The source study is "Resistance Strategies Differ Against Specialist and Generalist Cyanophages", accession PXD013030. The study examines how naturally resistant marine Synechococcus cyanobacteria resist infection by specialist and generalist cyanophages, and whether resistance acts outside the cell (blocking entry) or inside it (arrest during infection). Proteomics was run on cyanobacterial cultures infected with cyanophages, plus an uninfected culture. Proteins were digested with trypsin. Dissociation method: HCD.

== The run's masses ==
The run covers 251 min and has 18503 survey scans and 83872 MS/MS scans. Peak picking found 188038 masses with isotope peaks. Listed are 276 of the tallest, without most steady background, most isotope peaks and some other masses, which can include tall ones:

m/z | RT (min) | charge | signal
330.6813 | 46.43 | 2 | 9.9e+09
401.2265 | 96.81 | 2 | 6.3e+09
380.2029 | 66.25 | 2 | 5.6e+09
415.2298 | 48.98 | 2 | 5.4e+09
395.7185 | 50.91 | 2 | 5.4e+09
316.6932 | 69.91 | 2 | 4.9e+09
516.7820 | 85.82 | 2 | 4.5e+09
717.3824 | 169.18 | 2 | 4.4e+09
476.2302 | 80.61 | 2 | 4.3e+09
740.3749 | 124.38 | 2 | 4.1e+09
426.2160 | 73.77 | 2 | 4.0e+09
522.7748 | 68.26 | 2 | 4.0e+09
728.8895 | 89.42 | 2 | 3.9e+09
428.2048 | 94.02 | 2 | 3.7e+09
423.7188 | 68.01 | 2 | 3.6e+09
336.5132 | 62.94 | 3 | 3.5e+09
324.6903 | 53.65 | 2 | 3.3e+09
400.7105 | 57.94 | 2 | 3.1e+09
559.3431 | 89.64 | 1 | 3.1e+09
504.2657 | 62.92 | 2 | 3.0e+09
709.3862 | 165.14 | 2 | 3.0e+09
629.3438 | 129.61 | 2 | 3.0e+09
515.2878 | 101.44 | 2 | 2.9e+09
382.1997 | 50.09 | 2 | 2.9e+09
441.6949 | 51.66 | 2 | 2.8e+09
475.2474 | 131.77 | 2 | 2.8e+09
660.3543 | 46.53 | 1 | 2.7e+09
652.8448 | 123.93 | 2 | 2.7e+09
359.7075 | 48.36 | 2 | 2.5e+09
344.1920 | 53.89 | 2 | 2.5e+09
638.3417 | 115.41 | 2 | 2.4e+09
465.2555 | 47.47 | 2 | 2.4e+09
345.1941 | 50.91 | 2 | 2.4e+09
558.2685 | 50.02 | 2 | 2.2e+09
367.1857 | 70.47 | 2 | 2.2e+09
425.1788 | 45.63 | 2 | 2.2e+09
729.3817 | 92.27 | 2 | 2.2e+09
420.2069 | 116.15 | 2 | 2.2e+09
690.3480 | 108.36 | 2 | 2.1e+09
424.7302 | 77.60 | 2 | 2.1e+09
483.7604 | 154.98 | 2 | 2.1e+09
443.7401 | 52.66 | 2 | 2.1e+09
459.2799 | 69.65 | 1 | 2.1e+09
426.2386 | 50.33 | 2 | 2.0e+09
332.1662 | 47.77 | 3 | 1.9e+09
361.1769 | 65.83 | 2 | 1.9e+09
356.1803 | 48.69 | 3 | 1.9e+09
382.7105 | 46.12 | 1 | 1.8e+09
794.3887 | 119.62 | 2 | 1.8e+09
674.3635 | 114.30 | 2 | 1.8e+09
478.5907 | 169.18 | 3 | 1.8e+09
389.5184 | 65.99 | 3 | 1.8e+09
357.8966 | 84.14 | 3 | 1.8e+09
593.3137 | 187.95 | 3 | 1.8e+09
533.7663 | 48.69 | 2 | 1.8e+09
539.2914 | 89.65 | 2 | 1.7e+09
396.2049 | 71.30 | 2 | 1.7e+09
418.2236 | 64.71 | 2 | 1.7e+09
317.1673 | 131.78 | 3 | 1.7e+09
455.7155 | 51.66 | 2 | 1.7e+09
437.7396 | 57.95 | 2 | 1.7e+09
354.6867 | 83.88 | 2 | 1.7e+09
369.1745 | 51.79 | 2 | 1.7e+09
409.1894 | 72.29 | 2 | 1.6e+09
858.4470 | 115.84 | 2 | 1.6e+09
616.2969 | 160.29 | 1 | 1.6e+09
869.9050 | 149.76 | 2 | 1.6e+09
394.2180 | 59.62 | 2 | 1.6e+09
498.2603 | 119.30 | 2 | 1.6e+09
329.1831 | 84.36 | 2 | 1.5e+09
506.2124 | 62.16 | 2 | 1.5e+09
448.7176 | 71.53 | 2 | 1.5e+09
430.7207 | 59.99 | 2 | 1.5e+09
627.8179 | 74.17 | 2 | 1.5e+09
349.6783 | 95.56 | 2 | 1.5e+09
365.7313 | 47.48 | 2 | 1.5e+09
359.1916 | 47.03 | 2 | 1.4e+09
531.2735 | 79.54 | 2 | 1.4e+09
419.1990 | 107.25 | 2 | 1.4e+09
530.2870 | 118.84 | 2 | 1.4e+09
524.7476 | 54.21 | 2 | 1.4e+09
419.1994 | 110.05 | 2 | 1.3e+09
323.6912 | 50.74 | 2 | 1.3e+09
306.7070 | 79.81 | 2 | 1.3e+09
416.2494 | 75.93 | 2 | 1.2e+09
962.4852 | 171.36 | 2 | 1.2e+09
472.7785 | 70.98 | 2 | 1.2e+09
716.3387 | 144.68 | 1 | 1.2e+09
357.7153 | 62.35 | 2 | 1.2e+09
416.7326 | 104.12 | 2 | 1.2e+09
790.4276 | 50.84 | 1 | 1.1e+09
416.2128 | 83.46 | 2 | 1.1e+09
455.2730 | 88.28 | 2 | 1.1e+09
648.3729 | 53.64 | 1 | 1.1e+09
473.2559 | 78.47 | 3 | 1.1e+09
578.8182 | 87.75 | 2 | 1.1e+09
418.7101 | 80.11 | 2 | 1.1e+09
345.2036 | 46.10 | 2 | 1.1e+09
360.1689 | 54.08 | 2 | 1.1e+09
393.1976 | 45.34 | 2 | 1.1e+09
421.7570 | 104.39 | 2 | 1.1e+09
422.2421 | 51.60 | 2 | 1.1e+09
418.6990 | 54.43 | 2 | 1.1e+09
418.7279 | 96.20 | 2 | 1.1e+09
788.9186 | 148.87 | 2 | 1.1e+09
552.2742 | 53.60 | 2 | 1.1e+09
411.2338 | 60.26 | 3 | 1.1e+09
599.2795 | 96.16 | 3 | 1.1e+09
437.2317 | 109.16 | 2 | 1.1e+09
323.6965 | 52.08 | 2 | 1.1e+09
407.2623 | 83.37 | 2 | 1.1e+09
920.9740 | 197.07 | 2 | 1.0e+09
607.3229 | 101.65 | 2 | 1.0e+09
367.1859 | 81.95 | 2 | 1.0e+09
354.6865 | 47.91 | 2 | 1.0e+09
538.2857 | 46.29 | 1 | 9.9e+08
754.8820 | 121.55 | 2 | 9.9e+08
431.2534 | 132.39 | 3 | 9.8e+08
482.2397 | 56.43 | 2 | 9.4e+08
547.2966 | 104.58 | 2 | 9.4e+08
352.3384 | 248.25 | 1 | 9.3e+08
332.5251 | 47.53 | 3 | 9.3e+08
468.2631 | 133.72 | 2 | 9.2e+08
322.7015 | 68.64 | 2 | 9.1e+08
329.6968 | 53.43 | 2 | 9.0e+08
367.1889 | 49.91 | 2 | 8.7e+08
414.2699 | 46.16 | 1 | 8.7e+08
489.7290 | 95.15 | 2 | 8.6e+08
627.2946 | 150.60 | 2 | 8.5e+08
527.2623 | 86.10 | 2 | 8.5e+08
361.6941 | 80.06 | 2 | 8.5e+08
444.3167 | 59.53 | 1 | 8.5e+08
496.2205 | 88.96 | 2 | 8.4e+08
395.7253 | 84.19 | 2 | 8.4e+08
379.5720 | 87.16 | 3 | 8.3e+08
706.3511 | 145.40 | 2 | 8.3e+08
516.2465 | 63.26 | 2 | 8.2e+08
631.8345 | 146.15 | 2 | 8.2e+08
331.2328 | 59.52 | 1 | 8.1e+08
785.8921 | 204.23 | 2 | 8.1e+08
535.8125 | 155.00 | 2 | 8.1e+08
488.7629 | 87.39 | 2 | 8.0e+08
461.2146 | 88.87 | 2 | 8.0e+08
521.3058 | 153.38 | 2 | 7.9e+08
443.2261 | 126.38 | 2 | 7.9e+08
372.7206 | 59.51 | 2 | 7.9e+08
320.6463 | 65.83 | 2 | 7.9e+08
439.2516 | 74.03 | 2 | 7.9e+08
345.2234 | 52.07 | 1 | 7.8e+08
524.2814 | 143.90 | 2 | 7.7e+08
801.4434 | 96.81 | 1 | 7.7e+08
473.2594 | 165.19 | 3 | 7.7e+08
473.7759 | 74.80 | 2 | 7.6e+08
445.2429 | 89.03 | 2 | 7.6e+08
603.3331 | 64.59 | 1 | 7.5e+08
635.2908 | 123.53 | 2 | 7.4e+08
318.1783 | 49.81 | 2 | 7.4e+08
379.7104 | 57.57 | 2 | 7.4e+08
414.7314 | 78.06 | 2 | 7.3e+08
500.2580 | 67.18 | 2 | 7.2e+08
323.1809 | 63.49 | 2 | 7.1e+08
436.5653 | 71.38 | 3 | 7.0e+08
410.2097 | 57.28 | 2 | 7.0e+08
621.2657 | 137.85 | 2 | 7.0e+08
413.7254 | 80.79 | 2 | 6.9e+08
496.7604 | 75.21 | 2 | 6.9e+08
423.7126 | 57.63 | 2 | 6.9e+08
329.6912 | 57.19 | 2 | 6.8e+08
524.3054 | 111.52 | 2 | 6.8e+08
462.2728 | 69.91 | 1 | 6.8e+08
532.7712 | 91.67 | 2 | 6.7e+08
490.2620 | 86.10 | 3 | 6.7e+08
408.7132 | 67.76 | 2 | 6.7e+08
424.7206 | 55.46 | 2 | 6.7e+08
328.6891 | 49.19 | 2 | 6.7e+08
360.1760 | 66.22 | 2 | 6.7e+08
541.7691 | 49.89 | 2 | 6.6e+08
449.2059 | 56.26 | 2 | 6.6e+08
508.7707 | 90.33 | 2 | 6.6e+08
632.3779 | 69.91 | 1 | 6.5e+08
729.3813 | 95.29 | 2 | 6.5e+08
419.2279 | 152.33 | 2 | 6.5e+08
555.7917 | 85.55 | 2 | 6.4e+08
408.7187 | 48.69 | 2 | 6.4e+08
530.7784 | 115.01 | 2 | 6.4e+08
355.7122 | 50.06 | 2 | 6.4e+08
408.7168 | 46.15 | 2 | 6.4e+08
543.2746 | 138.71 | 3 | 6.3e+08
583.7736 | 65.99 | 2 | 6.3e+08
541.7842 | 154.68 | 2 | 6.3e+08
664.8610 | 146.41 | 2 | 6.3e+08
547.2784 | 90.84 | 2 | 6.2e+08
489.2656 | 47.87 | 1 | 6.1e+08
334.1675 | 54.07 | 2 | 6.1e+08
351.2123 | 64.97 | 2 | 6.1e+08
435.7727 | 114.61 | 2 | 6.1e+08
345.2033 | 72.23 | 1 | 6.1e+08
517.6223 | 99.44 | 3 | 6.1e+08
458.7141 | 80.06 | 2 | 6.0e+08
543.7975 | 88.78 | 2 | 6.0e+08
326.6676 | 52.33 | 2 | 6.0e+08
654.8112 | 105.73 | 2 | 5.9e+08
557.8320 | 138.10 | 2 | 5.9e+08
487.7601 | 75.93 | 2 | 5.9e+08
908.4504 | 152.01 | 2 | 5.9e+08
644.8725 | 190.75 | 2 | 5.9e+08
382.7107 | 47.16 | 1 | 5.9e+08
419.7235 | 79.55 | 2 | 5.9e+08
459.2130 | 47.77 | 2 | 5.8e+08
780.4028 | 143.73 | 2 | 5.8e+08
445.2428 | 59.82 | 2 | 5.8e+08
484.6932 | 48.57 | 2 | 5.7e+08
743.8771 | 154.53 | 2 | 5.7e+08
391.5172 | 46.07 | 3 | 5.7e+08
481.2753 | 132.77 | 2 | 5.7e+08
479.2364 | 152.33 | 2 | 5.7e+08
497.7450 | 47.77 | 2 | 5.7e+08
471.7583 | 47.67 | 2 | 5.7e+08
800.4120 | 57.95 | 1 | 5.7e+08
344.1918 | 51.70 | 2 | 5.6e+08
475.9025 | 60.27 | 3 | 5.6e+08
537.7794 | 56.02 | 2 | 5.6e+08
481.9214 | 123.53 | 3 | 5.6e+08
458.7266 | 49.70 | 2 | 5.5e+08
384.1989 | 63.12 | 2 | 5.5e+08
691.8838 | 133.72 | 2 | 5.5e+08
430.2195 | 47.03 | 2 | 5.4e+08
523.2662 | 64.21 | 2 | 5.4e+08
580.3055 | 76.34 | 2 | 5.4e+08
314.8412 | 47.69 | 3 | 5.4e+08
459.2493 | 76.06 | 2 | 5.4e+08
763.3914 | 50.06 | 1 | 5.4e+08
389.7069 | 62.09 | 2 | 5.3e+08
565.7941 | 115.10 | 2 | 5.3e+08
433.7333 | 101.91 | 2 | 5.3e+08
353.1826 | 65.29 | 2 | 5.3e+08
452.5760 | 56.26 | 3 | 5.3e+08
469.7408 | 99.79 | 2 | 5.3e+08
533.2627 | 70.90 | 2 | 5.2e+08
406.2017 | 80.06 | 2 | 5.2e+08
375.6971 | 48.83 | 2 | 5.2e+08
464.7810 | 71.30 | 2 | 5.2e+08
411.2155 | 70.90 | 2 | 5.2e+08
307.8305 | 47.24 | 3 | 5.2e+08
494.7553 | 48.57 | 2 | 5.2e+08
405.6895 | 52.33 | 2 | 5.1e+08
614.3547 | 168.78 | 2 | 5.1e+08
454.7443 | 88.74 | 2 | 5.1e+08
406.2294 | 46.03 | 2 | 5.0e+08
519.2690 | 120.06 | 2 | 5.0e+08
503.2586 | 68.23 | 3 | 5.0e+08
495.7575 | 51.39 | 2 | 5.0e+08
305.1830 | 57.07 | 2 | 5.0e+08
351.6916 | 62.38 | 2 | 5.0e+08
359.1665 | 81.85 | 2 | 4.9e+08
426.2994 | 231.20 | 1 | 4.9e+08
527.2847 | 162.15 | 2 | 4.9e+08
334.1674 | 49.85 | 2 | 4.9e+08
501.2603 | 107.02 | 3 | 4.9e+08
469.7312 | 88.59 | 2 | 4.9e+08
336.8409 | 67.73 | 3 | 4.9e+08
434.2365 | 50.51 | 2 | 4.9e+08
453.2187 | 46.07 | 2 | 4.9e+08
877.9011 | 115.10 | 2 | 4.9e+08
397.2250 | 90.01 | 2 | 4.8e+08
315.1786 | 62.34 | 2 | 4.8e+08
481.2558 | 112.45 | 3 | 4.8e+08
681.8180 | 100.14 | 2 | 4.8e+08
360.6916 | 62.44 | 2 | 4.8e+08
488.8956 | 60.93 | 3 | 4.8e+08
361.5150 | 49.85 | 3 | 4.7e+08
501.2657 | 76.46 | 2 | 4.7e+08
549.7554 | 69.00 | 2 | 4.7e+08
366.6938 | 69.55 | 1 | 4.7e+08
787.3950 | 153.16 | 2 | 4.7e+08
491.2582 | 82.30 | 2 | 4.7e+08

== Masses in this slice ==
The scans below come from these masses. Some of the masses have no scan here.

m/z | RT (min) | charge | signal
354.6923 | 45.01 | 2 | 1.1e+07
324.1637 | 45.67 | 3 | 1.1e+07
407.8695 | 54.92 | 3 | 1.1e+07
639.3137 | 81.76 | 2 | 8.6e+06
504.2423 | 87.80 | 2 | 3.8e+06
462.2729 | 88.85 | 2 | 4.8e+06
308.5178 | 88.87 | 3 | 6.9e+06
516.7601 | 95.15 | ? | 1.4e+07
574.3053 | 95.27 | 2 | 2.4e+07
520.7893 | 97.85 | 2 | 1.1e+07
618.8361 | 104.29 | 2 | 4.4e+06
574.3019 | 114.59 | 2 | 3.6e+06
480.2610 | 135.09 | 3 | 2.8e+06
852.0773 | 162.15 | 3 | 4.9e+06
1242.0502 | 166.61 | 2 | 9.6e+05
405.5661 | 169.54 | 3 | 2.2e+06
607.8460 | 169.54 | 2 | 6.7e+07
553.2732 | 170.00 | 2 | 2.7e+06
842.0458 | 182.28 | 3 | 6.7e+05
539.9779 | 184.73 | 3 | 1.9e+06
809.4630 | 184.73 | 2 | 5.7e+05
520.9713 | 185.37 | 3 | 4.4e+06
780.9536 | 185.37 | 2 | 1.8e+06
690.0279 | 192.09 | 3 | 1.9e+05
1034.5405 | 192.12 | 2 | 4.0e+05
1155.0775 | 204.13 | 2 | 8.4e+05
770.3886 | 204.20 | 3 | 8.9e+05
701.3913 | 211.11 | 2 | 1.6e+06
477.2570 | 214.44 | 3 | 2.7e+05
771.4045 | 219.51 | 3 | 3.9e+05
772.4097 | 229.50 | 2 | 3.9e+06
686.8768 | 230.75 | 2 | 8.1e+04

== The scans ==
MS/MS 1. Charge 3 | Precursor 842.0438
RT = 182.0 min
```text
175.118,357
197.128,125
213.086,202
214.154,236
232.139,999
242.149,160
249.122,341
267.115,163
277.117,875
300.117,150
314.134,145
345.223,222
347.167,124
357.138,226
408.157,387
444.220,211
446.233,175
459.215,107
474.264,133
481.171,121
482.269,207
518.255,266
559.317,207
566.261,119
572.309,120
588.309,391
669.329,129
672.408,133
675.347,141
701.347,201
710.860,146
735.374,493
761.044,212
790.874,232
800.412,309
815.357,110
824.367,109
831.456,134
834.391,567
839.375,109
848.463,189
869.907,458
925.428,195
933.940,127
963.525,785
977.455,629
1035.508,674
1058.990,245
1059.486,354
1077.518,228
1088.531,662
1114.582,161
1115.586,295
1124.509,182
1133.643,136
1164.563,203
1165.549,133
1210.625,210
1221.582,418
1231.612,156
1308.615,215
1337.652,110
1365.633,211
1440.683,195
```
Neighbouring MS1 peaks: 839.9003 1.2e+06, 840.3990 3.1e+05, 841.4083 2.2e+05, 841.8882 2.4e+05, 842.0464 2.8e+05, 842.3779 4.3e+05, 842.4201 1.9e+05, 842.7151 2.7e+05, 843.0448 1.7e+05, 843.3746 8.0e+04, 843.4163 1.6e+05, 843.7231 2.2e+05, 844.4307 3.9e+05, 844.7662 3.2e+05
Possible sequences:
- FEMYSQASC(+57.02)GDDGLPH(+57.02)LIVDGR (confidence 75%)
Explained peaks: 175.118 is y1, 232.139 is y2, 347.167 is y3, 446.233 is y4, 559.317 is y5, 672.408 is y6, 963.525 is y8, 482.269 is y8 2+, 1133.643 is y10, 710.860 is y13 2+, 790.874 is y14 2+, 834.391 is y15 2+, 869.907 is y16 2+, 933.940 is y17 2+, 977.455 is y18 2+, 1058.990 is y19 2+, 1124.509 is y20 2+, 277.117 is b2, 408.157 is b3, 848.463 is y7-H2O, 925.428 is y17-NH3 2+, 249.122 is a2, 1059.486 is y19 2+ 13C

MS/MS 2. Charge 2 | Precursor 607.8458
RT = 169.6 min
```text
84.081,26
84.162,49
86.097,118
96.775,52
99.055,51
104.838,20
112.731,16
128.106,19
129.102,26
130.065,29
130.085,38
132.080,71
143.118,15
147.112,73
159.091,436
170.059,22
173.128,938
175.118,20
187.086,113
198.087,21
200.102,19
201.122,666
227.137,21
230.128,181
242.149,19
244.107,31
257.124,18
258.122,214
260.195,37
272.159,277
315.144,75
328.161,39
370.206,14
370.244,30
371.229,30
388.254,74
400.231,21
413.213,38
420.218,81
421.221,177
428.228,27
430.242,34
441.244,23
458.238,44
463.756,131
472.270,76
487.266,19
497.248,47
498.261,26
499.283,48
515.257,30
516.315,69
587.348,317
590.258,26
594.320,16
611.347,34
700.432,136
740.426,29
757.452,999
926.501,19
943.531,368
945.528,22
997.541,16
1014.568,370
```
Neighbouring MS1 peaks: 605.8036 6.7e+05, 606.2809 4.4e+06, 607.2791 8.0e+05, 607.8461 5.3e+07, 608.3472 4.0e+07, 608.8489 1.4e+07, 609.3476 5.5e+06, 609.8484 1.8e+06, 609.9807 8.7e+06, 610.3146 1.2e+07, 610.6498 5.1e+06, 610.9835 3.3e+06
Possible sequences:
- SIAWGIAQQLK (confidence 99%)
Explained peaks: 147.112 is y1, 260.195 is y2, 388.254 is y3, 516.315 is y4, 587.348 is y5, 700.432 is y6, 757.452 is y7, 943.531 is y8, 472.270 is y8 2+, 1014.568 is y9, 201.122 is b2, 272.159 is b3, 458.238 is b4, 515.257 is b5, 129.102 is y1-H2O, 130.085 is y1-NH3, 370.244 is y3-H2O, 371.229 is y3-NH3, 499.283 is y4-NH3, 740.426 is y7-NH3, 926.501 is y8-NH3, 463.756 is y8-NH3 2+, 997.541 is y9-NH3, 497.248 is b5-H2O, 173.128 is a2, 430.242 is a4, 487.266 is a5, 200.102 is AQ internal, 230.128 is AW-CO internal, 242.149 is QL internal, 244.107 is WG internal, 257.124 is QQ internal, 258.122 is AW internal, 315.144 is AWG internal, 328.161 is AQQ internal, 370.206 is QQL internal, 428.228 is IAWG internal, 441.244 is IAQQ internal, 84.081 is Imm-K-NH3, 86.097 is Imm-L/I, 159.091 is Imm-W

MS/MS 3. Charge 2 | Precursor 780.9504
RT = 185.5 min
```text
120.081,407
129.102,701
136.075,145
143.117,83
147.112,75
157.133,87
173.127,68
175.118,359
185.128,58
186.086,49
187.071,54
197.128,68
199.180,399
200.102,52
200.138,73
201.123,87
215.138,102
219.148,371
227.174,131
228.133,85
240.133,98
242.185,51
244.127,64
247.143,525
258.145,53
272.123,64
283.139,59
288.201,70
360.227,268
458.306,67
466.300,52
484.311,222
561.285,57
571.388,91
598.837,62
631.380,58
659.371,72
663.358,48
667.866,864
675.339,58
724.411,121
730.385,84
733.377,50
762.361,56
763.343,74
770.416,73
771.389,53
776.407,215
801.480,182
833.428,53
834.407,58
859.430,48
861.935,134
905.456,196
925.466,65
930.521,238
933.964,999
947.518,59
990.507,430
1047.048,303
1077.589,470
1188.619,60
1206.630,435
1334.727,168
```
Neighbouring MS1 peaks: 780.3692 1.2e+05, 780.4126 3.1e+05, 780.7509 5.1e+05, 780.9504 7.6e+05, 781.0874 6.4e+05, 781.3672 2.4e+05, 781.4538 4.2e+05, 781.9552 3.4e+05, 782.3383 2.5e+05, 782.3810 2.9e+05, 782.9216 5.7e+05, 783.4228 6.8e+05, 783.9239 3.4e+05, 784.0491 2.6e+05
Possible sequences:
- LIKEFETELAVIR (confidence 99%)
Explained peaks: 175.118 is y1, 288.201 is y2, 458.306 is y4, 571.388 is y5, 801.480 is y7, 930.521 is y8, 1077.589 is y9, 1206.630 is y10, 1334.727 is y11, 667.866 is y11 2+, 724.411 is y12 2+, 227.174 is b2, 484.311 is b4, 631.380 is b5, 990.507 is b8, 1188.619 is y10-H2O, 466.300 is b4-H2O, 199.180 is a2, 157.133 is LA-CO internal, 185.128 is LA internal, 240.133 is KE-H2O internal, 242.185 is IK internal, 258.145 is KE internal, 120.081 is Imm-F

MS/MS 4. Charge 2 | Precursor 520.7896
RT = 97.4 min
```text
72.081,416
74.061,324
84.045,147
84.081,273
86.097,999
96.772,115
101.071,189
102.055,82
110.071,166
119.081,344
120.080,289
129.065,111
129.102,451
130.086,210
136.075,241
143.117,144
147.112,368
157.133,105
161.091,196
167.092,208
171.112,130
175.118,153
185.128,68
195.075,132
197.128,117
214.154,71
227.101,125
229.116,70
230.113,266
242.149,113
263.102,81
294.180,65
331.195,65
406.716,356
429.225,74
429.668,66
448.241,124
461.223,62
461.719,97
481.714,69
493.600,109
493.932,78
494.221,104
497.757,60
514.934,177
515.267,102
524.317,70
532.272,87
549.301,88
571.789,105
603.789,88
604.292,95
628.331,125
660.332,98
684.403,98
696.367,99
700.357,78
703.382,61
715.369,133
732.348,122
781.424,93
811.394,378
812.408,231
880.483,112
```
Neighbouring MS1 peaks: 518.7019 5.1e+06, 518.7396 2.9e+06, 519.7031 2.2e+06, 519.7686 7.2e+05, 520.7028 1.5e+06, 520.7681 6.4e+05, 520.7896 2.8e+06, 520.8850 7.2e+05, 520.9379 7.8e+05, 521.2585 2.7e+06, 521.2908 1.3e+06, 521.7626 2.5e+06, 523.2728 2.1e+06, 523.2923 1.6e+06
Possible sequences:
- GALDPK(+57.02)AAVAA (confidence 70%)
Explained peaks: 161.091 is y2, 331.195 is y4, 294.180 is y6 2+, 684.403 is y7, 129.065 is b2, 242.149 is b3, 781.424 is b8, 880.483 is b9, 448.241 is y9-NH3 2+, 101.071 is a2, 214.154 is a3, 524.317 is PK(+57.02)AAV internal, 72.081 is Imm-V, 86.097 is Imm-L/I

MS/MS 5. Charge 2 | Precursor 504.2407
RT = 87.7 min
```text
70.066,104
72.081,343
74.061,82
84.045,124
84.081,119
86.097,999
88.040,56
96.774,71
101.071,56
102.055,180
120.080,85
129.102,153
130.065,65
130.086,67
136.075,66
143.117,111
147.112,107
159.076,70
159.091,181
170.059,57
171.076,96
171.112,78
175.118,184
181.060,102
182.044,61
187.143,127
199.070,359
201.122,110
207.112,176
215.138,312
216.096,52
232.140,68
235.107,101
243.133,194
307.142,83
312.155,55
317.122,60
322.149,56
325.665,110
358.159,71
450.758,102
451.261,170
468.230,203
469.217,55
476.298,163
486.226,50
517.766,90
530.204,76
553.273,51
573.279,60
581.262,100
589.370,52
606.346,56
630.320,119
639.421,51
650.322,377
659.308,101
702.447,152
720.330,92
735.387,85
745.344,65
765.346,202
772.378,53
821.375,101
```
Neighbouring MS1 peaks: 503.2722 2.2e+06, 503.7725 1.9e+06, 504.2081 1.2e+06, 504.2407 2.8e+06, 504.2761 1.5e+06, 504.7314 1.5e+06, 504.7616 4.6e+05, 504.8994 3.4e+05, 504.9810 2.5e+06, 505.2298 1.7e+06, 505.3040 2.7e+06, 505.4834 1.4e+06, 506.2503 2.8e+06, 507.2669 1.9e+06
Possible sequences:
- LEDPTGYGR (confidence 99%)
Explained peaks: 175.118 is y1, 232.140 is y2, 553.273 is y5, 650.322 is y6, 325.665 is y6 2+, 765.346 is y7, 243.133 is b2, 358.159 is b3, 215.138 is a2, 70.066 is Imm-P, 74.061 is Imm-T, 84.045 is Imm-E-H2O, 86.097 is Imm-L/I, 88.040 is Imm-D, 102.055 is Imm-E, 136.075 is Imm-Y

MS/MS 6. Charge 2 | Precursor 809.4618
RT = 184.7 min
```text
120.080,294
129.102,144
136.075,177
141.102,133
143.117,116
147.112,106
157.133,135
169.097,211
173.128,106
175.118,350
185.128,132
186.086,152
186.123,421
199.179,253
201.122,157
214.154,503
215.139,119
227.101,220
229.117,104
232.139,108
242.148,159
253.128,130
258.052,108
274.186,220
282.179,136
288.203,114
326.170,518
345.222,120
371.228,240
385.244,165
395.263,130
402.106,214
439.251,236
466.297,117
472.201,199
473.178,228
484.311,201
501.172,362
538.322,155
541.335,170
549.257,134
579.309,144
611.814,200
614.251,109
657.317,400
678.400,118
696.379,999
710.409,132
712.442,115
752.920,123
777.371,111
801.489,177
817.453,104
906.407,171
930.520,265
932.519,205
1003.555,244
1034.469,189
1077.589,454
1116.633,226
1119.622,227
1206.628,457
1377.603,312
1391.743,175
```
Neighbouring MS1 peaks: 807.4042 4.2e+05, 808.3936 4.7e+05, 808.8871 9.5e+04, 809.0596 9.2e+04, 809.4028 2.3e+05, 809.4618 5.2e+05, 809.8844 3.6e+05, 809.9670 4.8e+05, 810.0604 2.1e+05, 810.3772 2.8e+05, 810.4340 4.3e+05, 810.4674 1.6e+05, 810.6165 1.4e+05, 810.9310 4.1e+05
Relative to scan 3, the neutral mass is about 57.02 Da heavier. Recurring here: that scan's y1, y2, y7, y8, y9 and y10. Shifted by that mass, divided by the ion's charge: scan 3's b4 to 541.335, y11 to 1391.743, y11 2+ to 696.379, y12 2+ to 752.920.
Possible sequences:
- LIK(+57.02)EFETELAVIR (confidence 90%)
Explained peaks: 175.118 is y1, 288.203 is y2, 801.489 is y7, 930.520 is y8, 1077.589 is y9, 1206.628 is y10, 1391.743 is y11, 696.379 is y11 2+, 752.920 is y12 2+, 541.335 is b4, 817.453 is b6, 395.263 is b3-NH3, 199.179 is a2, 120.080 is Imm-F

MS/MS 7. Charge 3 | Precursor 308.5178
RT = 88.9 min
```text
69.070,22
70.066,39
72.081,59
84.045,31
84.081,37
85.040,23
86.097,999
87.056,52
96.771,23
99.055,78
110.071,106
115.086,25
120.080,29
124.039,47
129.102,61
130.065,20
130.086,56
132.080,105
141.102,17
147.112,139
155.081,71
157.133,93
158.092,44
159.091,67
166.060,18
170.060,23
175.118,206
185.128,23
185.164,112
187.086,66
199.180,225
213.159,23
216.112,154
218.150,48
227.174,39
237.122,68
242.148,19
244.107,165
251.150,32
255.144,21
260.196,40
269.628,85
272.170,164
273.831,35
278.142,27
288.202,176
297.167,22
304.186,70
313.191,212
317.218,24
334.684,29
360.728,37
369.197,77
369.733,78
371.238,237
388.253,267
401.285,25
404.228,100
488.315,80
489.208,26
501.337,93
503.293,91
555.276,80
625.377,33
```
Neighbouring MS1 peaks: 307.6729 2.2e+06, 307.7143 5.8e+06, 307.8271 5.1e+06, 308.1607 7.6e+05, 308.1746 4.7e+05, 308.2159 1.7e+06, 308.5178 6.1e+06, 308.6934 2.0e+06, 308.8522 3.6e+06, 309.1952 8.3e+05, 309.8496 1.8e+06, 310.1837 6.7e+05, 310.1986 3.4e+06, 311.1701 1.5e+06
Possible sequences:
- NAIHSLIR (confidence 99%)
Explained peaks: 175.118 is y1, 288.202 is y2, 401.285 is y3, 488.315 is y4, 625.377 is y5, 313.191 is y5 2+, 369.733 is y6 2+, 304.186 is y5-H2O 2+, 360.728 is y6-H2O 2+, 87.056 is a1, 158.092 is a2, 86.097 is Imm-L/I, 110.071 is Imm-H

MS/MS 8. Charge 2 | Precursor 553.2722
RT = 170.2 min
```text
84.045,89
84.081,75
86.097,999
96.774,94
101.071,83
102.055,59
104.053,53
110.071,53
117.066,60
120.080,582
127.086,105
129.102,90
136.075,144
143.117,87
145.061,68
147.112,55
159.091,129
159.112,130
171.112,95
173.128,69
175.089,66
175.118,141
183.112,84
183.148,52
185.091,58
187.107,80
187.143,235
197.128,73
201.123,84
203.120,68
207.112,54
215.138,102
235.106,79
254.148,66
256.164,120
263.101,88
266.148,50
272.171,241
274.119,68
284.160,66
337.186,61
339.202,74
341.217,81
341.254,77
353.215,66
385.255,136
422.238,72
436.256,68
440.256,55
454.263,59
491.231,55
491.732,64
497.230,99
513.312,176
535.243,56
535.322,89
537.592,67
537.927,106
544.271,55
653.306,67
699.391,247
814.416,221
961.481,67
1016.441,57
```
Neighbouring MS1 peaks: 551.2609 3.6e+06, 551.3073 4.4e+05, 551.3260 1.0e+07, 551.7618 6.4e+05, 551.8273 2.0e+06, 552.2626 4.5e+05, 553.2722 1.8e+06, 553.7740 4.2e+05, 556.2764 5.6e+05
Possible sequences:
- GSFDWQLPR (confidence 99%)
Explained peaks: 175.118 is y1, 272.171 is y2, 385.255 is y3, 513.312 is y4, 699.391 is y5, 814.416 is y6, 961.481 is y7, 145.061 is b2, 274.119 is b3-H2O, 117.066 is a2, 544.271 is precursor-H2O 2+, 207.112 is SF-CO internal, 235.106 is SF internal, 263.101 is FD internal, 339.202 is QLP internal, 84.045 is Imm-Q-NH3, 86.097 is Imm-L/I, 101.071 is Imm-Q, 120.080 is Imm-F, 159.091 is Imm-W

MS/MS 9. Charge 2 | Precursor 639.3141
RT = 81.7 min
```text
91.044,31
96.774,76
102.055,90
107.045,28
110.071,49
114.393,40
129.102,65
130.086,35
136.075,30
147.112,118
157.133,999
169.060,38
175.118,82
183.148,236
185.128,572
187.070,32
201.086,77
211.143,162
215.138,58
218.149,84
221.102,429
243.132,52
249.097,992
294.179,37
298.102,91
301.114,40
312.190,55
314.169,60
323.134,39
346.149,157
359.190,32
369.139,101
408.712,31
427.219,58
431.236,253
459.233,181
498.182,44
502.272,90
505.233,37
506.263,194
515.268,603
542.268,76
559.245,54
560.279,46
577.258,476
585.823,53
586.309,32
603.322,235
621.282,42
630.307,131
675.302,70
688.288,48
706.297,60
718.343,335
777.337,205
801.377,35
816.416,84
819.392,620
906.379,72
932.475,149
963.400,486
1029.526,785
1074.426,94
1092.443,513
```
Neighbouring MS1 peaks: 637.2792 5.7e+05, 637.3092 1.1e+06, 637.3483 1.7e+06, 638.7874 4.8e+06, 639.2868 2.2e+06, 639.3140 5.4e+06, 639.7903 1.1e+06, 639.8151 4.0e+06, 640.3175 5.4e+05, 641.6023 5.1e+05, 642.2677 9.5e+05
Possible sequences:
- (-17.03)-QHPLTDTAANAR (confidence 99%)
Explained peaks: 175.118 is y1, 431.236 is y4, 502.272 is y5, 603.322 is y6, 718.343 is y7, 819.392 is y8, 932.475 is y9, 1029.526 is y10, 515.268 is y10 2+, 249.097 is b2, 346.149 is b3, 459.233 is b4, 560.279 is b5, 675.302 is b6, 801.377 is y8-H2O, 506.263 is y10-H2O 2+, 542.268 is b5-H2O, 221.102 is a2, 630.307 is precursor-H2O 2+, 183.148 is PL-CO internal, 211.143 is PL internal, 215.138 is LT internal, 294.179 is PLT-H2O internal, 312.190 is PLT internal, 427.219 is PLTD internal, 110.071 is Imm-H

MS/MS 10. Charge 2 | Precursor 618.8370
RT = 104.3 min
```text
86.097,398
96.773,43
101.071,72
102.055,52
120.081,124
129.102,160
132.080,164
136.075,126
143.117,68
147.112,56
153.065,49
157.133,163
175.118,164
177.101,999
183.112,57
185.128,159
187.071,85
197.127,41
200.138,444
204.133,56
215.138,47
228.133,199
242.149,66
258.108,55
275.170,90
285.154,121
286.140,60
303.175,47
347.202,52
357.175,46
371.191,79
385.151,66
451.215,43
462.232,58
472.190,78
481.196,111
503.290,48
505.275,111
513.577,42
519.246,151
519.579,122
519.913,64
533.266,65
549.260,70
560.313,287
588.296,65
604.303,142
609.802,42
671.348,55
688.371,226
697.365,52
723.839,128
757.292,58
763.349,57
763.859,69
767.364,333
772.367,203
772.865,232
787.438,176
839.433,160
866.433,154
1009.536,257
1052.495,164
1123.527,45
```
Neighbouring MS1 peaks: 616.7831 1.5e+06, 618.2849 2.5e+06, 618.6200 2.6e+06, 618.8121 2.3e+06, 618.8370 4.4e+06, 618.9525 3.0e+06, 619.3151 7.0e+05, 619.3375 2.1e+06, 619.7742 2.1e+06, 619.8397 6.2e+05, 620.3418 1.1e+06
Possible sequences:
- NIGIAAH(+57.02)IDAGK (confidence 70%)
Explained peaks: 147.112 is y1, 204.133 is y2, 275.170 is y3, 697.365 is y6, 839.433 is y8, 1009.536 is y10, 505.275 is y10 2+, 228.133 is b2, 285.154 is b3, 129.102 is y1-H2O, 200.138 is a2, 242.149 is GIA internal, 357.175 is IDAG internal, 86.097 is Imm-L/I

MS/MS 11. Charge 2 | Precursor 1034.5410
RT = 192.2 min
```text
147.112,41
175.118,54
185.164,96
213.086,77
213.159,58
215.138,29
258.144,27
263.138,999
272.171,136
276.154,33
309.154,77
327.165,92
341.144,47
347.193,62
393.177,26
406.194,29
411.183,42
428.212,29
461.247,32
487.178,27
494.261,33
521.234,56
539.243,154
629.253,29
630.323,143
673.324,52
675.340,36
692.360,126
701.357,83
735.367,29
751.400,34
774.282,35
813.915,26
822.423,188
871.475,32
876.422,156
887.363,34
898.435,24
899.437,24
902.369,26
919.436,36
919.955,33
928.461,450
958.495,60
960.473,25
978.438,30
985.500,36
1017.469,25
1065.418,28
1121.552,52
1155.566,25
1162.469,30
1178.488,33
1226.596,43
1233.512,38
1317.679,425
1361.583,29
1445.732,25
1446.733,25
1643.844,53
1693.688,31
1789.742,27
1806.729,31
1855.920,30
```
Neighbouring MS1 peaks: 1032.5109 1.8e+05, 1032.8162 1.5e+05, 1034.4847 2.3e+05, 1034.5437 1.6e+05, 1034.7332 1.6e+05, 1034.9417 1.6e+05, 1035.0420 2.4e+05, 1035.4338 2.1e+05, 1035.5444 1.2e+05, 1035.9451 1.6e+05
Possible sequences:
- VIPDPTQPVYSAVAPWAEK (confidence 99%)
Explained peaks: 147.112 is y1, 276.154 is y2, 347.193 is y3, 630.323 is y5, 701.357 is y6, 958.495 is y9, 1121.552 is y10, 1317.679 is y12, 1445.732 is y13, 1643.844 is y15, 822.423 is y15 2+, 1855.920 is y17, 928.461 is y17 2+, 213.159 is b2, 751.400 is b7, 258.144 is y2-H2O, 813.915 is y15-NH3 2+, 919.955 is y17-NH3 2+, 185.164 is a2, 309.154 is PTQ-H2O internal, 327.165 is PTQ internal, 411.183 is PDPT internal, 539.243 is PDPTQ internal, 1446.733 is y13 13C
Likely co-fragmented peptide: DNQEAAGSFGGQASDEEIPF (2+), giving 263.138 is y2, 487.178 is b4, 629.253 is b6, 1162.469 is b12, 1233.512 is b13, 1806.729 is b18

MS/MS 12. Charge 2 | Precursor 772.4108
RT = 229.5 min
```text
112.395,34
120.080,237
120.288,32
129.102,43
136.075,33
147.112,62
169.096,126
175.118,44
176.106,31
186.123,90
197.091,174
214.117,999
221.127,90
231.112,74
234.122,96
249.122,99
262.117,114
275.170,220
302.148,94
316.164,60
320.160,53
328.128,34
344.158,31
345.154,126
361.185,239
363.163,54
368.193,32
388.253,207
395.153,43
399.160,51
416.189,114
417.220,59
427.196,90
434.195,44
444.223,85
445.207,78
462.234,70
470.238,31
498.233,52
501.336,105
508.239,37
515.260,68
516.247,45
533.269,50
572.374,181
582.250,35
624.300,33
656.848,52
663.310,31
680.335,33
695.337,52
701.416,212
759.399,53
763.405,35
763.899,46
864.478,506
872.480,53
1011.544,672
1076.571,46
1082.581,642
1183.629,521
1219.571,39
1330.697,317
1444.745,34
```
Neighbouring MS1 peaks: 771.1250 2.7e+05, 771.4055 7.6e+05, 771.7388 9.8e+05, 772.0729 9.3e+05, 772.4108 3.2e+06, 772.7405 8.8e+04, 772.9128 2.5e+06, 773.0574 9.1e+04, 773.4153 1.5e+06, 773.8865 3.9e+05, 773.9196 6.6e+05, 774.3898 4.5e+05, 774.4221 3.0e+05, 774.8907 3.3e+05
Possible sequences:
- VNFTAFYEALLGAK (confidence 99%)
Explained peaks: 147.112 is y1, 275.170 is y3, 388.253 is y4, 501.336 is y5, 572.374 is y6, 701.416 is y7, 864.478 is y8, 1011.544 is y9, 1082.581 is y10, 1183.629 is y11, 1330.697 is y12, 1444.745 is y13, 214.117 is b2, 361.185 is b3, 462.234 is b4, 533.269 is b5, 680.335 is b6, 129.102 is y1-H2O, 656.848 is y12-H2O 2+, 197.091 is b2-NH3, 344.158 is b3-NH3, 444.223 is b4-H2O, 445.207 is b4-NH3, 515.260 is b5-H2O, 516.247 is b5-NH3, 663.310 is b6-NH3, 186.123 is a2, 763.405 is precursor-H2O 2+, 763.899 is precursor-NH3 2+, 221.127 is FT-CO internal, 231.112 is FT-H2O internal, 234.122 is NF-CO internal, 249.122 is FT internal, 262.117 is NF internal, 302.148 is FTA-H2O internal, 320.160 is FTA internal, 345.154 is NFT-H2O internal, 363.163 is NFT internal, 120.080 is Imm-F, 136.075 is Imm-Y

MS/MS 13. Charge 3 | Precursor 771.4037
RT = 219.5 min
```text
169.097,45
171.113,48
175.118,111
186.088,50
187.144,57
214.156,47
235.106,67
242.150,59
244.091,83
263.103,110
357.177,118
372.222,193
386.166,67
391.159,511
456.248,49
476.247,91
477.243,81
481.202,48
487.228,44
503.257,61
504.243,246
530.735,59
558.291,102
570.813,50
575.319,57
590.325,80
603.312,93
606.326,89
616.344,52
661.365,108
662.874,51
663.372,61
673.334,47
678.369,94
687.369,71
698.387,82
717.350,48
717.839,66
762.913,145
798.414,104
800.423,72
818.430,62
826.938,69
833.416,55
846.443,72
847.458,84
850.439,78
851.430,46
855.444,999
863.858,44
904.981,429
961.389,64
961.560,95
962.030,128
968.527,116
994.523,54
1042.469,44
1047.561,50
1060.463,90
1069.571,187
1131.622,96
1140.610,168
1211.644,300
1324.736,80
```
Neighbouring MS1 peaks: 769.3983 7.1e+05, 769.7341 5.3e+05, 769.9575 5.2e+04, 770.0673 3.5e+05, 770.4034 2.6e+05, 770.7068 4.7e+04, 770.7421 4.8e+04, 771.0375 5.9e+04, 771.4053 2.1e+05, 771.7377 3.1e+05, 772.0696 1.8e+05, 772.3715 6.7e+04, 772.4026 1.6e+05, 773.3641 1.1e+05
Possible sequences:
- FDQLVGQEAIAATLGHALTSNR (confidence 99%)
Explained peaks: 175.118 is y1, 477.243 is y4, 590.325 is y5, 661.365 is y6, 798.414 is y7, 855.444 is y8, 968.527 is y9, 1069.571 is y10, 1140.610 is y11, 570.813 is y11 2+, 1211.644 is y12, 606.326 is y12 2+, 1324.736 is y13, 662.874 is y13 2+, 698.387 is y14 2+, 762.913 is y15 2+, 826.938 is y16 2+, 904.981 is y18 2+, 263.103 is b2, 391.159 is b3, 504.243 is b4, 603.312 is b5, 476.247 is y9-NH3 2+, 818.430 is y16-NH3 2+, 846.443 is y17-H2O 2+, 235.106 is a2, 575.319 is a5, 171.113 is LG internal, 186.088 is GQ internal, 214.156 is QL-CO internal, 242.150 is QL internal, 244.091 is DQ internal, 357.177 is DQL internal, 386.166 is GQEA internal, 456.248 is DQLV internal, 663.372 is y13 2+ 13C

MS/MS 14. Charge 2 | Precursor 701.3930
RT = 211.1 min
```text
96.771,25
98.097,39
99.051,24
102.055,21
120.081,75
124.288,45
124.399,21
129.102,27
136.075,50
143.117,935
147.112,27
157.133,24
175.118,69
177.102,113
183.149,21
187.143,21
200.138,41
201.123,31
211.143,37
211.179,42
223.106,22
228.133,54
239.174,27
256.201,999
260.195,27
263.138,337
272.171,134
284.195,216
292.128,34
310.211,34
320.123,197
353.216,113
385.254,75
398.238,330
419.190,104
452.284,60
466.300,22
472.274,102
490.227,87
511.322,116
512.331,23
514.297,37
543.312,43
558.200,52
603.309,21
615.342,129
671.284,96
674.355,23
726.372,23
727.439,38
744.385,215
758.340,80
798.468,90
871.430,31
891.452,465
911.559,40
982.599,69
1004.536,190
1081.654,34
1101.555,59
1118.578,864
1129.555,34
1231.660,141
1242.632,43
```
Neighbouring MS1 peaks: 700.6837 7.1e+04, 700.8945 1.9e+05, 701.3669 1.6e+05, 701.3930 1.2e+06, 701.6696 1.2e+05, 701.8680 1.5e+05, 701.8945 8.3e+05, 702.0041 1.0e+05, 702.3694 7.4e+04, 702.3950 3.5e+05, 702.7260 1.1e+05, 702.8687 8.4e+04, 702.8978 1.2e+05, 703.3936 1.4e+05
Possible sequences:
- (+57.02)-LLNLFETELPR (confidence 80%)
Explained peaks: 175.118 is y1, 272.171 is y2, 385.254 is y3, 514.297 is y4, 615.342 is y5, 744.385 is y6, 891.452 is y7, 1004.536 is y8, 1118.578 is y9, 1231.660 is y10, 284.195 is b2, 398.238 is b3, 511.322 is b4, 726.372 is y6-H2O, 1101.555 is y9-NH3, 143.117 is a1, 256.201 is a2, 183.149 is LP-CO internal, 200.138 is LN-CO internal, 211.143 is LP internal, 228.133 is LN internal, 102.055 is Imm-E, 120.081 is Imm-F

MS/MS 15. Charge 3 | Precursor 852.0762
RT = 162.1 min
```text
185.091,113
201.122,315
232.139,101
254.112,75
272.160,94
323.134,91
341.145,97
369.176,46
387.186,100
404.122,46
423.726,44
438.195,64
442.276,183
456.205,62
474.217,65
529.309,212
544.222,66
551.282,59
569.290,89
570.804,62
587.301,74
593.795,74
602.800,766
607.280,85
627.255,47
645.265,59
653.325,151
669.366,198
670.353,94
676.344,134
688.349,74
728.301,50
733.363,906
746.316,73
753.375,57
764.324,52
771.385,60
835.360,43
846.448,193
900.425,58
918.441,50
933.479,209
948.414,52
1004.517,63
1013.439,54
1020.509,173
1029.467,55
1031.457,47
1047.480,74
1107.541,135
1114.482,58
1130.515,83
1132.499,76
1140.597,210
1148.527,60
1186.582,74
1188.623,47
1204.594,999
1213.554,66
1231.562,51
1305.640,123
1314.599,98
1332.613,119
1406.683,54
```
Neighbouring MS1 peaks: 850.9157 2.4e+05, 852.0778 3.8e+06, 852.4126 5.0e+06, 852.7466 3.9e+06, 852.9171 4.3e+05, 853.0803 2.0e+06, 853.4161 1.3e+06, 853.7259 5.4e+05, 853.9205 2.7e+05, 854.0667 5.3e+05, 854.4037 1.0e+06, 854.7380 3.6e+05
Possible sequences:
- TVADEAMTDLGIGVM(+15.99)TLERDGQGR selected as M+3 (confidence 45%)
- TVADEAM(+15.99)TDLGIGVMTLERDGQGR selected as M+3 (confidence 40%)
Explained peaks (best match): 232.139 is y2, 688.349 is y6, 201.122 is b2, 272.160 is b3, 387.186 is b4, 369.176 is b4-H2O

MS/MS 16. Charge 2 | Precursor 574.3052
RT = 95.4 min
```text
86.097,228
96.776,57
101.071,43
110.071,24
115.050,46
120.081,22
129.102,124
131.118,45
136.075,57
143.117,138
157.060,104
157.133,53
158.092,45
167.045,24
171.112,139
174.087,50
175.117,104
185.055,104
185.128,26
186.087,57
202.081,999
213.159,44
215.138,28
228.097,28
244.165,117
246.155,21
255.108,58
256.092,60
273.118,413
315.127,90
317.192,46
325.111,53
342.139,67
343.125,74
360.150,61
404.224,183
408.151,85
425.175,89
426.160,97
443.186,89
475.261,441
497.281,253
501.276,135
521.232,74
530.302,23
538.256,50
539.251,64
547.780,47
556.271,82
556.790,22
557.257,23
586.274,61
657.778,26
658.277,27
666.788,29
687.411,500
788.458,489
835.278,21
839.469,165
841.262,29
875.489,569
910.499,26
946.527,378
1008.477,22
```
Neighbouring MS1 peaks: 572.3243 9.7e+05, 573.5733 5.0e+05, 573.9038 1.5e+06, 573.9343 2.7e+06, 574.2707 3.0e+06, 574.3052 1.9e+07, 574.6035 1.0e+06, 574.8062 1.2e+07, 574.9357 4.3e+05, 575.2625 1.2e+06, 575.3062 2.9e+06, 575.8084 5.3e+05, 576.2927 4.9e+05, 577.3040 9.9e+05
Possible sequences:
- SNASTIVASAAR (confidence 99%)
Explained peaks: 175.117 is y1, 246.155 is y2, 317.192 is y3, 404.224 is y4, 475.261 is y5, 687.411 is y7, 788.458 is y8, 875.489 is y9, 946.527 is y10, 202.081 is b2, 273.118 is b3, 360.150 is b4, 158.092 is y1-NH3, 185.055 is b2-NH3, 255.108 is b3-H2O, 256.092 is b3-NH3, 342.139 is b4-H2O, 343.125 is b4-NH3, 443.186 is b5-H2O, 556.271 is b6-H2O, 557.257 is b6-NH3, 174.087 is a2, 143.117 is VA-CO internal, 171.112 is VA internal, 186.087 is NA internal, 213.159 is IV internal, 215.138 is TI internal, 86.097 is Imm-L/I

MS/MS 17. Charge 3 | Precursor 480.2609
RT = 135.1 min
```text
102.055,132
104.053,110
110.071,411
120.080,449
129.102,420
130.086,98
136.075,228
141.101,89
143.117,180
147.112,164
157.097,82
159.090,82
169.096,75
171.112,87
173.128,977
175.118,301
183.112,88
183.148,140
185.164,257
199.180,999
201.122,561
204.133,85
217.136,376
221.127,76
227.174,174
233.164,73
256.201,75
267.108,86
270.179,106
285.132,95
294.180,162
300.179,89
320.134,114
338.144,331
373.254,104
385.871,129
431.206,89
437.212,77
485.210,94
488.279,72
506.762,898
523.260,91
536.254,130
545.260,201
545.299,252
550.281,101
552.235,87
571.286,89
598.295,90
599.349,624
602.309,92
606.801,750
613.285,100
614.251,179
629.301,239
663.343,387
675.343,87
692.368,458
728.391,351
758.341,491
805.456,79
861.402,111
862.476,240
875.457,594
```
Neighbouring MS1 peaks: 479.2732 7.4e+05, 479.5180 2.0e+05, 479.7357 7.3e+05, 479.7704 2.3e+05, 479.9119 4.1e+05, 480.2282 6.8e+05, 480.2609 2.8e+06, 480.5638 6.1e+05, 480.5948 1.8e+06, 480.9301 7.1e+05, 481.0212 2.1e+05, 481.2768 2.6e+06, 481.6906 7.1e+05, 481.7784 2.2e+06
Possible sequences:
- LIAEHFEPEVVR (confidence 99%)
Explained peaks: 175.118 is y1, 373.254 is y3, 599.349 is y5, 300.179 is y5 2+, 728.391 is y6, 875.457 is y7, 506.762 is y8 2+, 571.286 is y9 2+, 606.801 is y10 2+, 663.343 is y11 2+, 227.174 is b2, 199.180 is a2, 267.108 is EH internal, 285.132 is HF internal, 320.134 is AEH-H2O internal, 338.144 is AEH internal, 485.210 is AEHF internal, 102.055 is Imm-E, 110.071 is Imm-H, 120.080 is Imm-F

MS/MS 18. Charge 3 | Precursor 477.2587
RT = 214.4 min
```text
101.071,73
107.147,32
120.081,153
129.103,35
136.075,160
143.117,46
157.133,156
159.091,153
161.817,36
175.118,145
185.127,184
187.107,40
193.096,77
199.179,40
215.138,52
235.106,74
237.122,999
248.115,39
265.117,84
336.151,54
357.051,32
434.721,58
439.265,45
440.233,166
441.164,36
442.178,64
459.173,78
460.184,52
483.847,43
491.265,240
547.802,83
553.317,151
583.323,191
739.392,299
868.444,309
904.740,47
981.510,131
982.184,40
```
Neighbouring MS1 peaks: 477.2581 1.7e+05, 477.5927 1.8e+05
Possible sequences:
- TYALLEWLQHR (confidence 99%)
Explained peaks: 175.118 is y1, 440.233 is y3, 553.317 is y4, 739.392 is y5, 868.444 is y6, 434.721 is y6 2+, 981.510 is y7, 491.265 is y7 2+, 547.802 is y8 2+, 583.323 is y9 2+, 265.117 is b2, 336.151 is b3, 237.122 is a2, 157.133 is AL-CO internal, 185.127 is AL internal, 235.106 is YA internal, 101.071 is Imm-Q, 136.075 is Imm-Y, 159.091 is Imm-W

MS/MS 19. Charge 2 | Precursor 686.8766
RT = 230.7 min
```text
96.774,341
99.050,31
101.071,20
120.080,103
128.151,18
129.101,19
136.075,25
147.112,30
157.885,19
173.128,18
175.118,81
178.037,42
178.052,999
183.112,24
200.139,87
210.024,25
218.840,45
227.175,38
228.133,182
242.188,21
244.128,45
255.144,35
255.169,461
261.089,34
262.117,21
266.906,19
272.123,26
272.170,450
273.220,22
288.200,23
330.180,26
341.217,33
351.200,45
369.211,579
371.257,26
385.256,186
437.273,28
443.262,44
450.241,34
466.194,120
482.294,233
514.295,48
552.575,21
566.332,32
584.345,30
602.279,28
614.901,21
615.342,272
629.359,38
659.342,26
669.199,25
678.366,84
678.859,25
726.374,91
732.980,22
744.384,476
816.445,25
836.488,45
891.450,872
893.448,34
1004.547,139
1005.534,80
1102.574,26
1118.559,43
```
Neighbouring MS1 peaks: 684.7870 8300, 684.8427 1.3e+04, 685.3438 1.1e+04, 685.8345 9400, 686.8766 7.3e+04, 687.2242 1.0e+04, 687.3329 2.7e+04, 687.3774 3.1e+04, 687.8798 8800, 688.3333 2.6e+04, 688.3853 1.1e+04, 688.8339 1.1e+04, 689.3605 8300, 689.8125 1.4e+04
Possible sequences:
- (+27.99)-LLNLFETELPR (confidence 90%)
Explained peaks: 175.118 is y1, 272.170 is y2, 385.256 is y3, 514.295 is y4, 615.342 is y5, 744.384 is y6, 891.450 is y7, 255.169 is b2, 369.211 is b3, 482.294 is b4, 629.359 is b5, 255.144 is y2-NH3, 726.374 is y6-H2O, 351.200 is b3-H2O, 227.175 is a2, 341.217 is a3, 678.366 is precursor-NH3 2+, 200.139 is LN-CO internal, 228.133 is LN internal, 120.080 is Imm-F

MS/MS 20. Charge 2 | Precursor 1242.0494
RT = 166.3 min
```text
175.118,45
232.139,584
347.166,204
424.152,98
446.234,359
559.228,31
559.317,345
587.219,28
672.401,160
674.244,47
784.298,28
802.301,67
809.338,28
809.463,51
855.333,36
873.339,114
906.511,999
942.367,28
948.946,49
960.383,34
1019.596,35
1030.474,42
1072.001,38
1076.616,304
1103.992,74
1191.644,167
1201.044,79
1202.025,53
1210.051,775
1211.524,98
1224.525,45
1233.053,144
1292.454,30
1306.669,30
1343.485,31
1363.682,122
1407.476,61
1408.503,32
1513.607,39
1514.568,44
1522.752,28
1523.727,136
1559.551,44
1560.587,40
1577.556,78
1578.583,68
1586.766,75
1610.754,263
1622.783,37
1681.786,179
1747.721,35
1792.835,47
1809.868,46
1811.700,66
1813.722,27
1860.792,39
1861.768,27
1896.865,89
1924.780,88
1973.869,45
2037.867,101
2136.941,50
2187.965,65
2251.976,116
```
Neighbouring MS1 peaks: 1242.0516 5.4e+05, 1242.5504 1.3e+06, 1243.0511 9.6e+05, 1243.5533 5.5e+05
Possible sequences:
- FEM(+15.99)YSQASC(+57.02)GDDGLPHLIVDGR (confidence 99%)
Explained peaks: 175.118 is y1, 232.139 is y2, 347.166 is y3, 446.234 is y4, 559.317 is y5, 672.401 is y6, 809.463 is y7, 906.511 is y8, 1019.596 is y9, 1076.616 is y10, 1191.644 is y11, 1306.669 is y12, 1363.682 is y13, 1523.727 is y14, 1610.754 is y15, 1681.786 is y16, 1896.865 is y18, 948.946 is y18 2+, 1030.474 is y19 2+, 1103.992 is y20 2+, 424.152 is b3, 587.219 is b4, 674.244 is b5, 802.301 is b6, 873.339 is b7, 1292.454 is b11, 1407.476 is b12, 1811.700 is b16, 1924.780 is b17, 2037.867 is b18, 2136.941 is b19, 1792.835 is y17-NH3, 784.298 is b6-H2O, 809.338 is b7-CH4SO, 855.333 is b7-H2O, 942.367 is b8-H2O, 1343.485 is b12-CH4SO, 1973.869 is b18-CH4SO, 2187.965 is b20-CH4SO, 1210.051 is precursor-CH4SO 2+, 1233.053 is precursor-H2O 2+

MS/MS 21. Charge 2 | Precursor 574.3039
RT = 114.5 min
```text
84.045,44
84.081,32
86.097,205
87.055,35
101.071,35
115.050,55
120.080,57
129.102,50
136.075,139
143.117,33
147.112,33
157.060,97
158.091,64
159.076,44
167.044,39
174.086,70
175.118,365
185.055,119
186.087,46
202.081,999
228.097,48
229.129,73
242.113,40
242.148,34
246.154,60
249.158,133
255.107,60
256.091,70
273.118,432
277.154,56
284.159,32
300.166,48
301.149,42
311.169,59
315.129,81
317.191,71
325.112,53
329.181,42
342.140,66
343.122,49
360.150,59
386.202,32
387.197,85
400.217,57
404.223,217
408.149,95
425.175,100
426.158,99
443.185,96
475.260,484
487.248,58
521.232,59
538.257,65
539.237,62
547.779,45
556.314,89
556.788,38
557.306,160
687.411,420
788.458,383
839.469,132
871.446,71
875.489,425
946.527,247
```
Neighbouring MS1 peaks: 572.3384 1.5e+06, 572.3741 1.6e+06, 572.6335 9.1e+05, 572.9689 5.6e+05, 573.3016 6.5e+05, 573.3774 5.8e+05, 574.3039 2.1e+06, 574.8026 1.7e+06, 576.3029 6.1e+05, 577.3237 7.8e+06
Same precursor as scan 16, but 19 min later. The peaks in common include that scan's y2, y3, y4, y5, y7, y8, y9 and y10.
Possible sequences:
- SNASTIVASAAR (confidence 99%)
Explained peaks: 175.118 is y1, 246.154 is y2, 317.191 is y3, 404.223 is y4, 475.260 is y5, 687.411 is y7, 788.458 is y8, 875.489 is y9, 946.527 is y10, 202.081 is b2, 273.118 is b3, 360.150 is b4, 158.091 is y1-NH3, 229.129 is y2-NH3, 300.166 is y3-NH3, 387.197 is y4-NH3, 556.314 is y6-H2O, 557.306 is y6-NH3, 185.055 is b2-NH3, 255.107 is b3-H2O, 256.091 is b3-NH3, 342.140 is b4-H2O, 343.122 is b4-NH3, 443.185 is b5-H2O, 174.086 is a2, 159.076 is AS internal, 186.087 is NA internal, 301.149 is ASAA internal, 329.181 is VASA internal, 86.097 is Imm-L/I, 87.055 is Imm-N

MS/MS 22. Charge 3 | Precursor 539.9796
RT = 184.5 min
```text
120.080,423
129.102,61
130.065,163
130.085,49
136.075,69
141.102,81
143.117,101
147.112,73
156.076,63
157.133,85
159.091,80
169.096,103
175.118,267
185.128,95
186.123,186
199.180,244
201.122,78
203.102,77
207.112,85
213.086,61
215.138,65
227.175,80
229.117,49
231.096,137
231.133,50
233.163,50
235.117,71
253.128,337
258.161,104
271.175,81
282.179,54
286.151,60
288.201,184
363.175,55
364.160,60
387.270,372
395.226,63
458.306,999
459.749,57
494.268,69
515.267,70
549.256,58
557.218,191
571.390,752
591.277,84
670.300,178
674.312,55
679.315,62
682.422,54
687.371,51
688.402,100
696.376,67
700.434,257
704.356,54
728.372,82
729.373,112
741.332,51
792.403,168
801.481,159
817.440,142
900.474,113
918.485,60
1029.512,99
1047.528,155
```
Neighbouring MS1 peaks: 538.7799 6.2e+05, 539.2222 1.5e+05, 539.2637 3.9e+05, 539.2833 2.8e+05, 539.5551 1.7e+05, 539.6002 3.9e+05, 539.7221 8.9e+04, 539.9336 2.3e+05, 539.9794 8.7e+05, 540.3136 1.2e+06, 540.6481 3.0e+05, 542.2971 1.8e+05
Possible sequences: not identified

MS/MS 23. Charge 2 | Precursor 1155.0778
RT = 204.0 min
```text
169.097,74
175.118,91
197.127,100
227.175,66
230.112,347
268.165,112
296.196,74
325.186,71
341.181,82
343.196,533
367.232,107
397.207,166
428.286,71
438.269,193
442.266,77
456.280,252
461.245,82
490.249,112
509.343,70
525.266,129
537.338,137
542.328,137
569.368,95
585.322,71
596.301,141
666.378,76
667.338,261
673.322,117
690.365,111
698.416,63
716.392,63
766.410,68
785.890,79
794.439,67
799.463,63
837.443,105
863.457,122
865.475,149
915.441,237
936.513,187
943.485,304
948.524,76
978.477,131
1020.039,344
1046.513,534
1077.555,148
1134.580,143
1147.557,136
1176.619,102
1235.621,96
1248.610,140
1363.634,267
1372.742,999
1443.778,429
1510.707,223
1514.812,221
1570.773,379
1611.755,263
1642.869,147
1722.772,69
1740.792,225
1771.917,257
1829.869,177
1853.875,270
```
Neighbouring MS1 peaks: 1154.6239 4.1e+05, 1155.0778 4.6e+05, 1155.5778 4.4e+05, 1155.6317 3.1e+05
Possible sequences:
- TQLILETFDTTPQMTVDVEK (confidence 99%)
Explained peaks: 490.249 is y4, 690.365 is y6, 1046.513 is y9, 1147.557 is y10, 1248.610 is y11, 1363.634 is y12, 1510.707 is y13, 1611.755 is y14, 1740.792 is y15, 1853.875 is y16, 230.112 is b2, 343.196 is b3, 456.280 is b4, 569.368 is b5, 673.322 is y12-H2O 2+, 1722.772 is y15-H2O, 325.186 is b3-H2O, 438.269 is b4-H2O, 428.286 is a4

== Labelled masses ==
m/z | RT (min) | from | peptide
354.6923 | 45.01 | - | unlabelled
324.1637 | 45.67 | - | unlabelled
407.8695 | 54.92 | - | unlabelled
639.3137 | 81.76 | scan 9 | (-17.03)-QHPLTDTAANAR
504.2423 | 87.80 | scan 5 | LEDPTGYGR
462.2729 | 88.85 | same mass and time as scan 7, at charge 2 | NAIHSLIR
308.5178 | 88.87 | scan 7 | NAIHSLIR
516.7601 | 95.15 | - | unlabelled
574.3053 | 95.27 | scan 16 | SNASTIVASAAR
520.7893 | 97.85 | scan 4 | GALDPK(+57.02)AAVAA (uncertain)
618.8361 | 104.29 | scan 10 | NIGIAAH(+57.02)IDAGK (uncertain)
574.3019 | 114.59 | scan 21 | SNASTIVASAAR
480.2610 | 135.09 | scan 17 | LIAEHFEPEVVR
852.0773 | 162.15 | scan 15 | TVADEAMTDLGIGVM(+15.99)TLERDGQGR selected as M+3 (site uncertain)
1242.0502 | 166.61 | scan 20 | FEM(+15.99)YSQASC(+57.02)GDDGLPHLIVDGR
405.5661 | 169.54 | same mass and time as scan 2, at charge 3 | SIAWGIAQQLK
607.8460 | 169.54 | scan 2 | SIAWGIAQQLK
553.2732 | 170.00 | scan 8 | GSFDWQLPR
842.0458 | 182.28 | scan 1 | FEMYSQASC(+57.02)GDDGLPH(+57.02)LIVDGR (uncertain)
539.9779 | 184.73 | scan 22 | unlabelled
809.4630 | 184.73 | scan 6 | LIK(+57.02)EFETELAVIR
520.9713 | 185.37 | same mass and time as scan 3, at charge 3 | LIKEFETELAVIR
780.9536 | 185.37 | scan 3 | LIKEFETELAVIR
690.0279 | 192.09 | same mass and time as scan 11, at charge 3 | VIPDPTQPVYSAVAPWAEK
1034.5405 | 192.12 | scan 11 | VIPDPTQPVYSAVAPWAEK
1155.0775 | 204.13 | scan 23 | TQLILETFDTTPQMTVDVEK
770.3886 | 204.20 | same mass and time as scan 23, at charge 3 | TQLILETFDTTPQMTVDVEK
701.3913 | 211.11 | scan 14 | (+57.02)-LLNLFETELPR (uncertain)
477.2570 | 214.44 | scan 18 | TYALLEWLQHR
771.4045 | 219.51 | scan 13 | FDQLVGQEAIAATLGHALTSNR
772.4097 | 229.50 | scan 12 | VNFTAFYEALLGAK
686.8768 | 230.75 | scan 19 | (+27.99)-LLNLFETELPR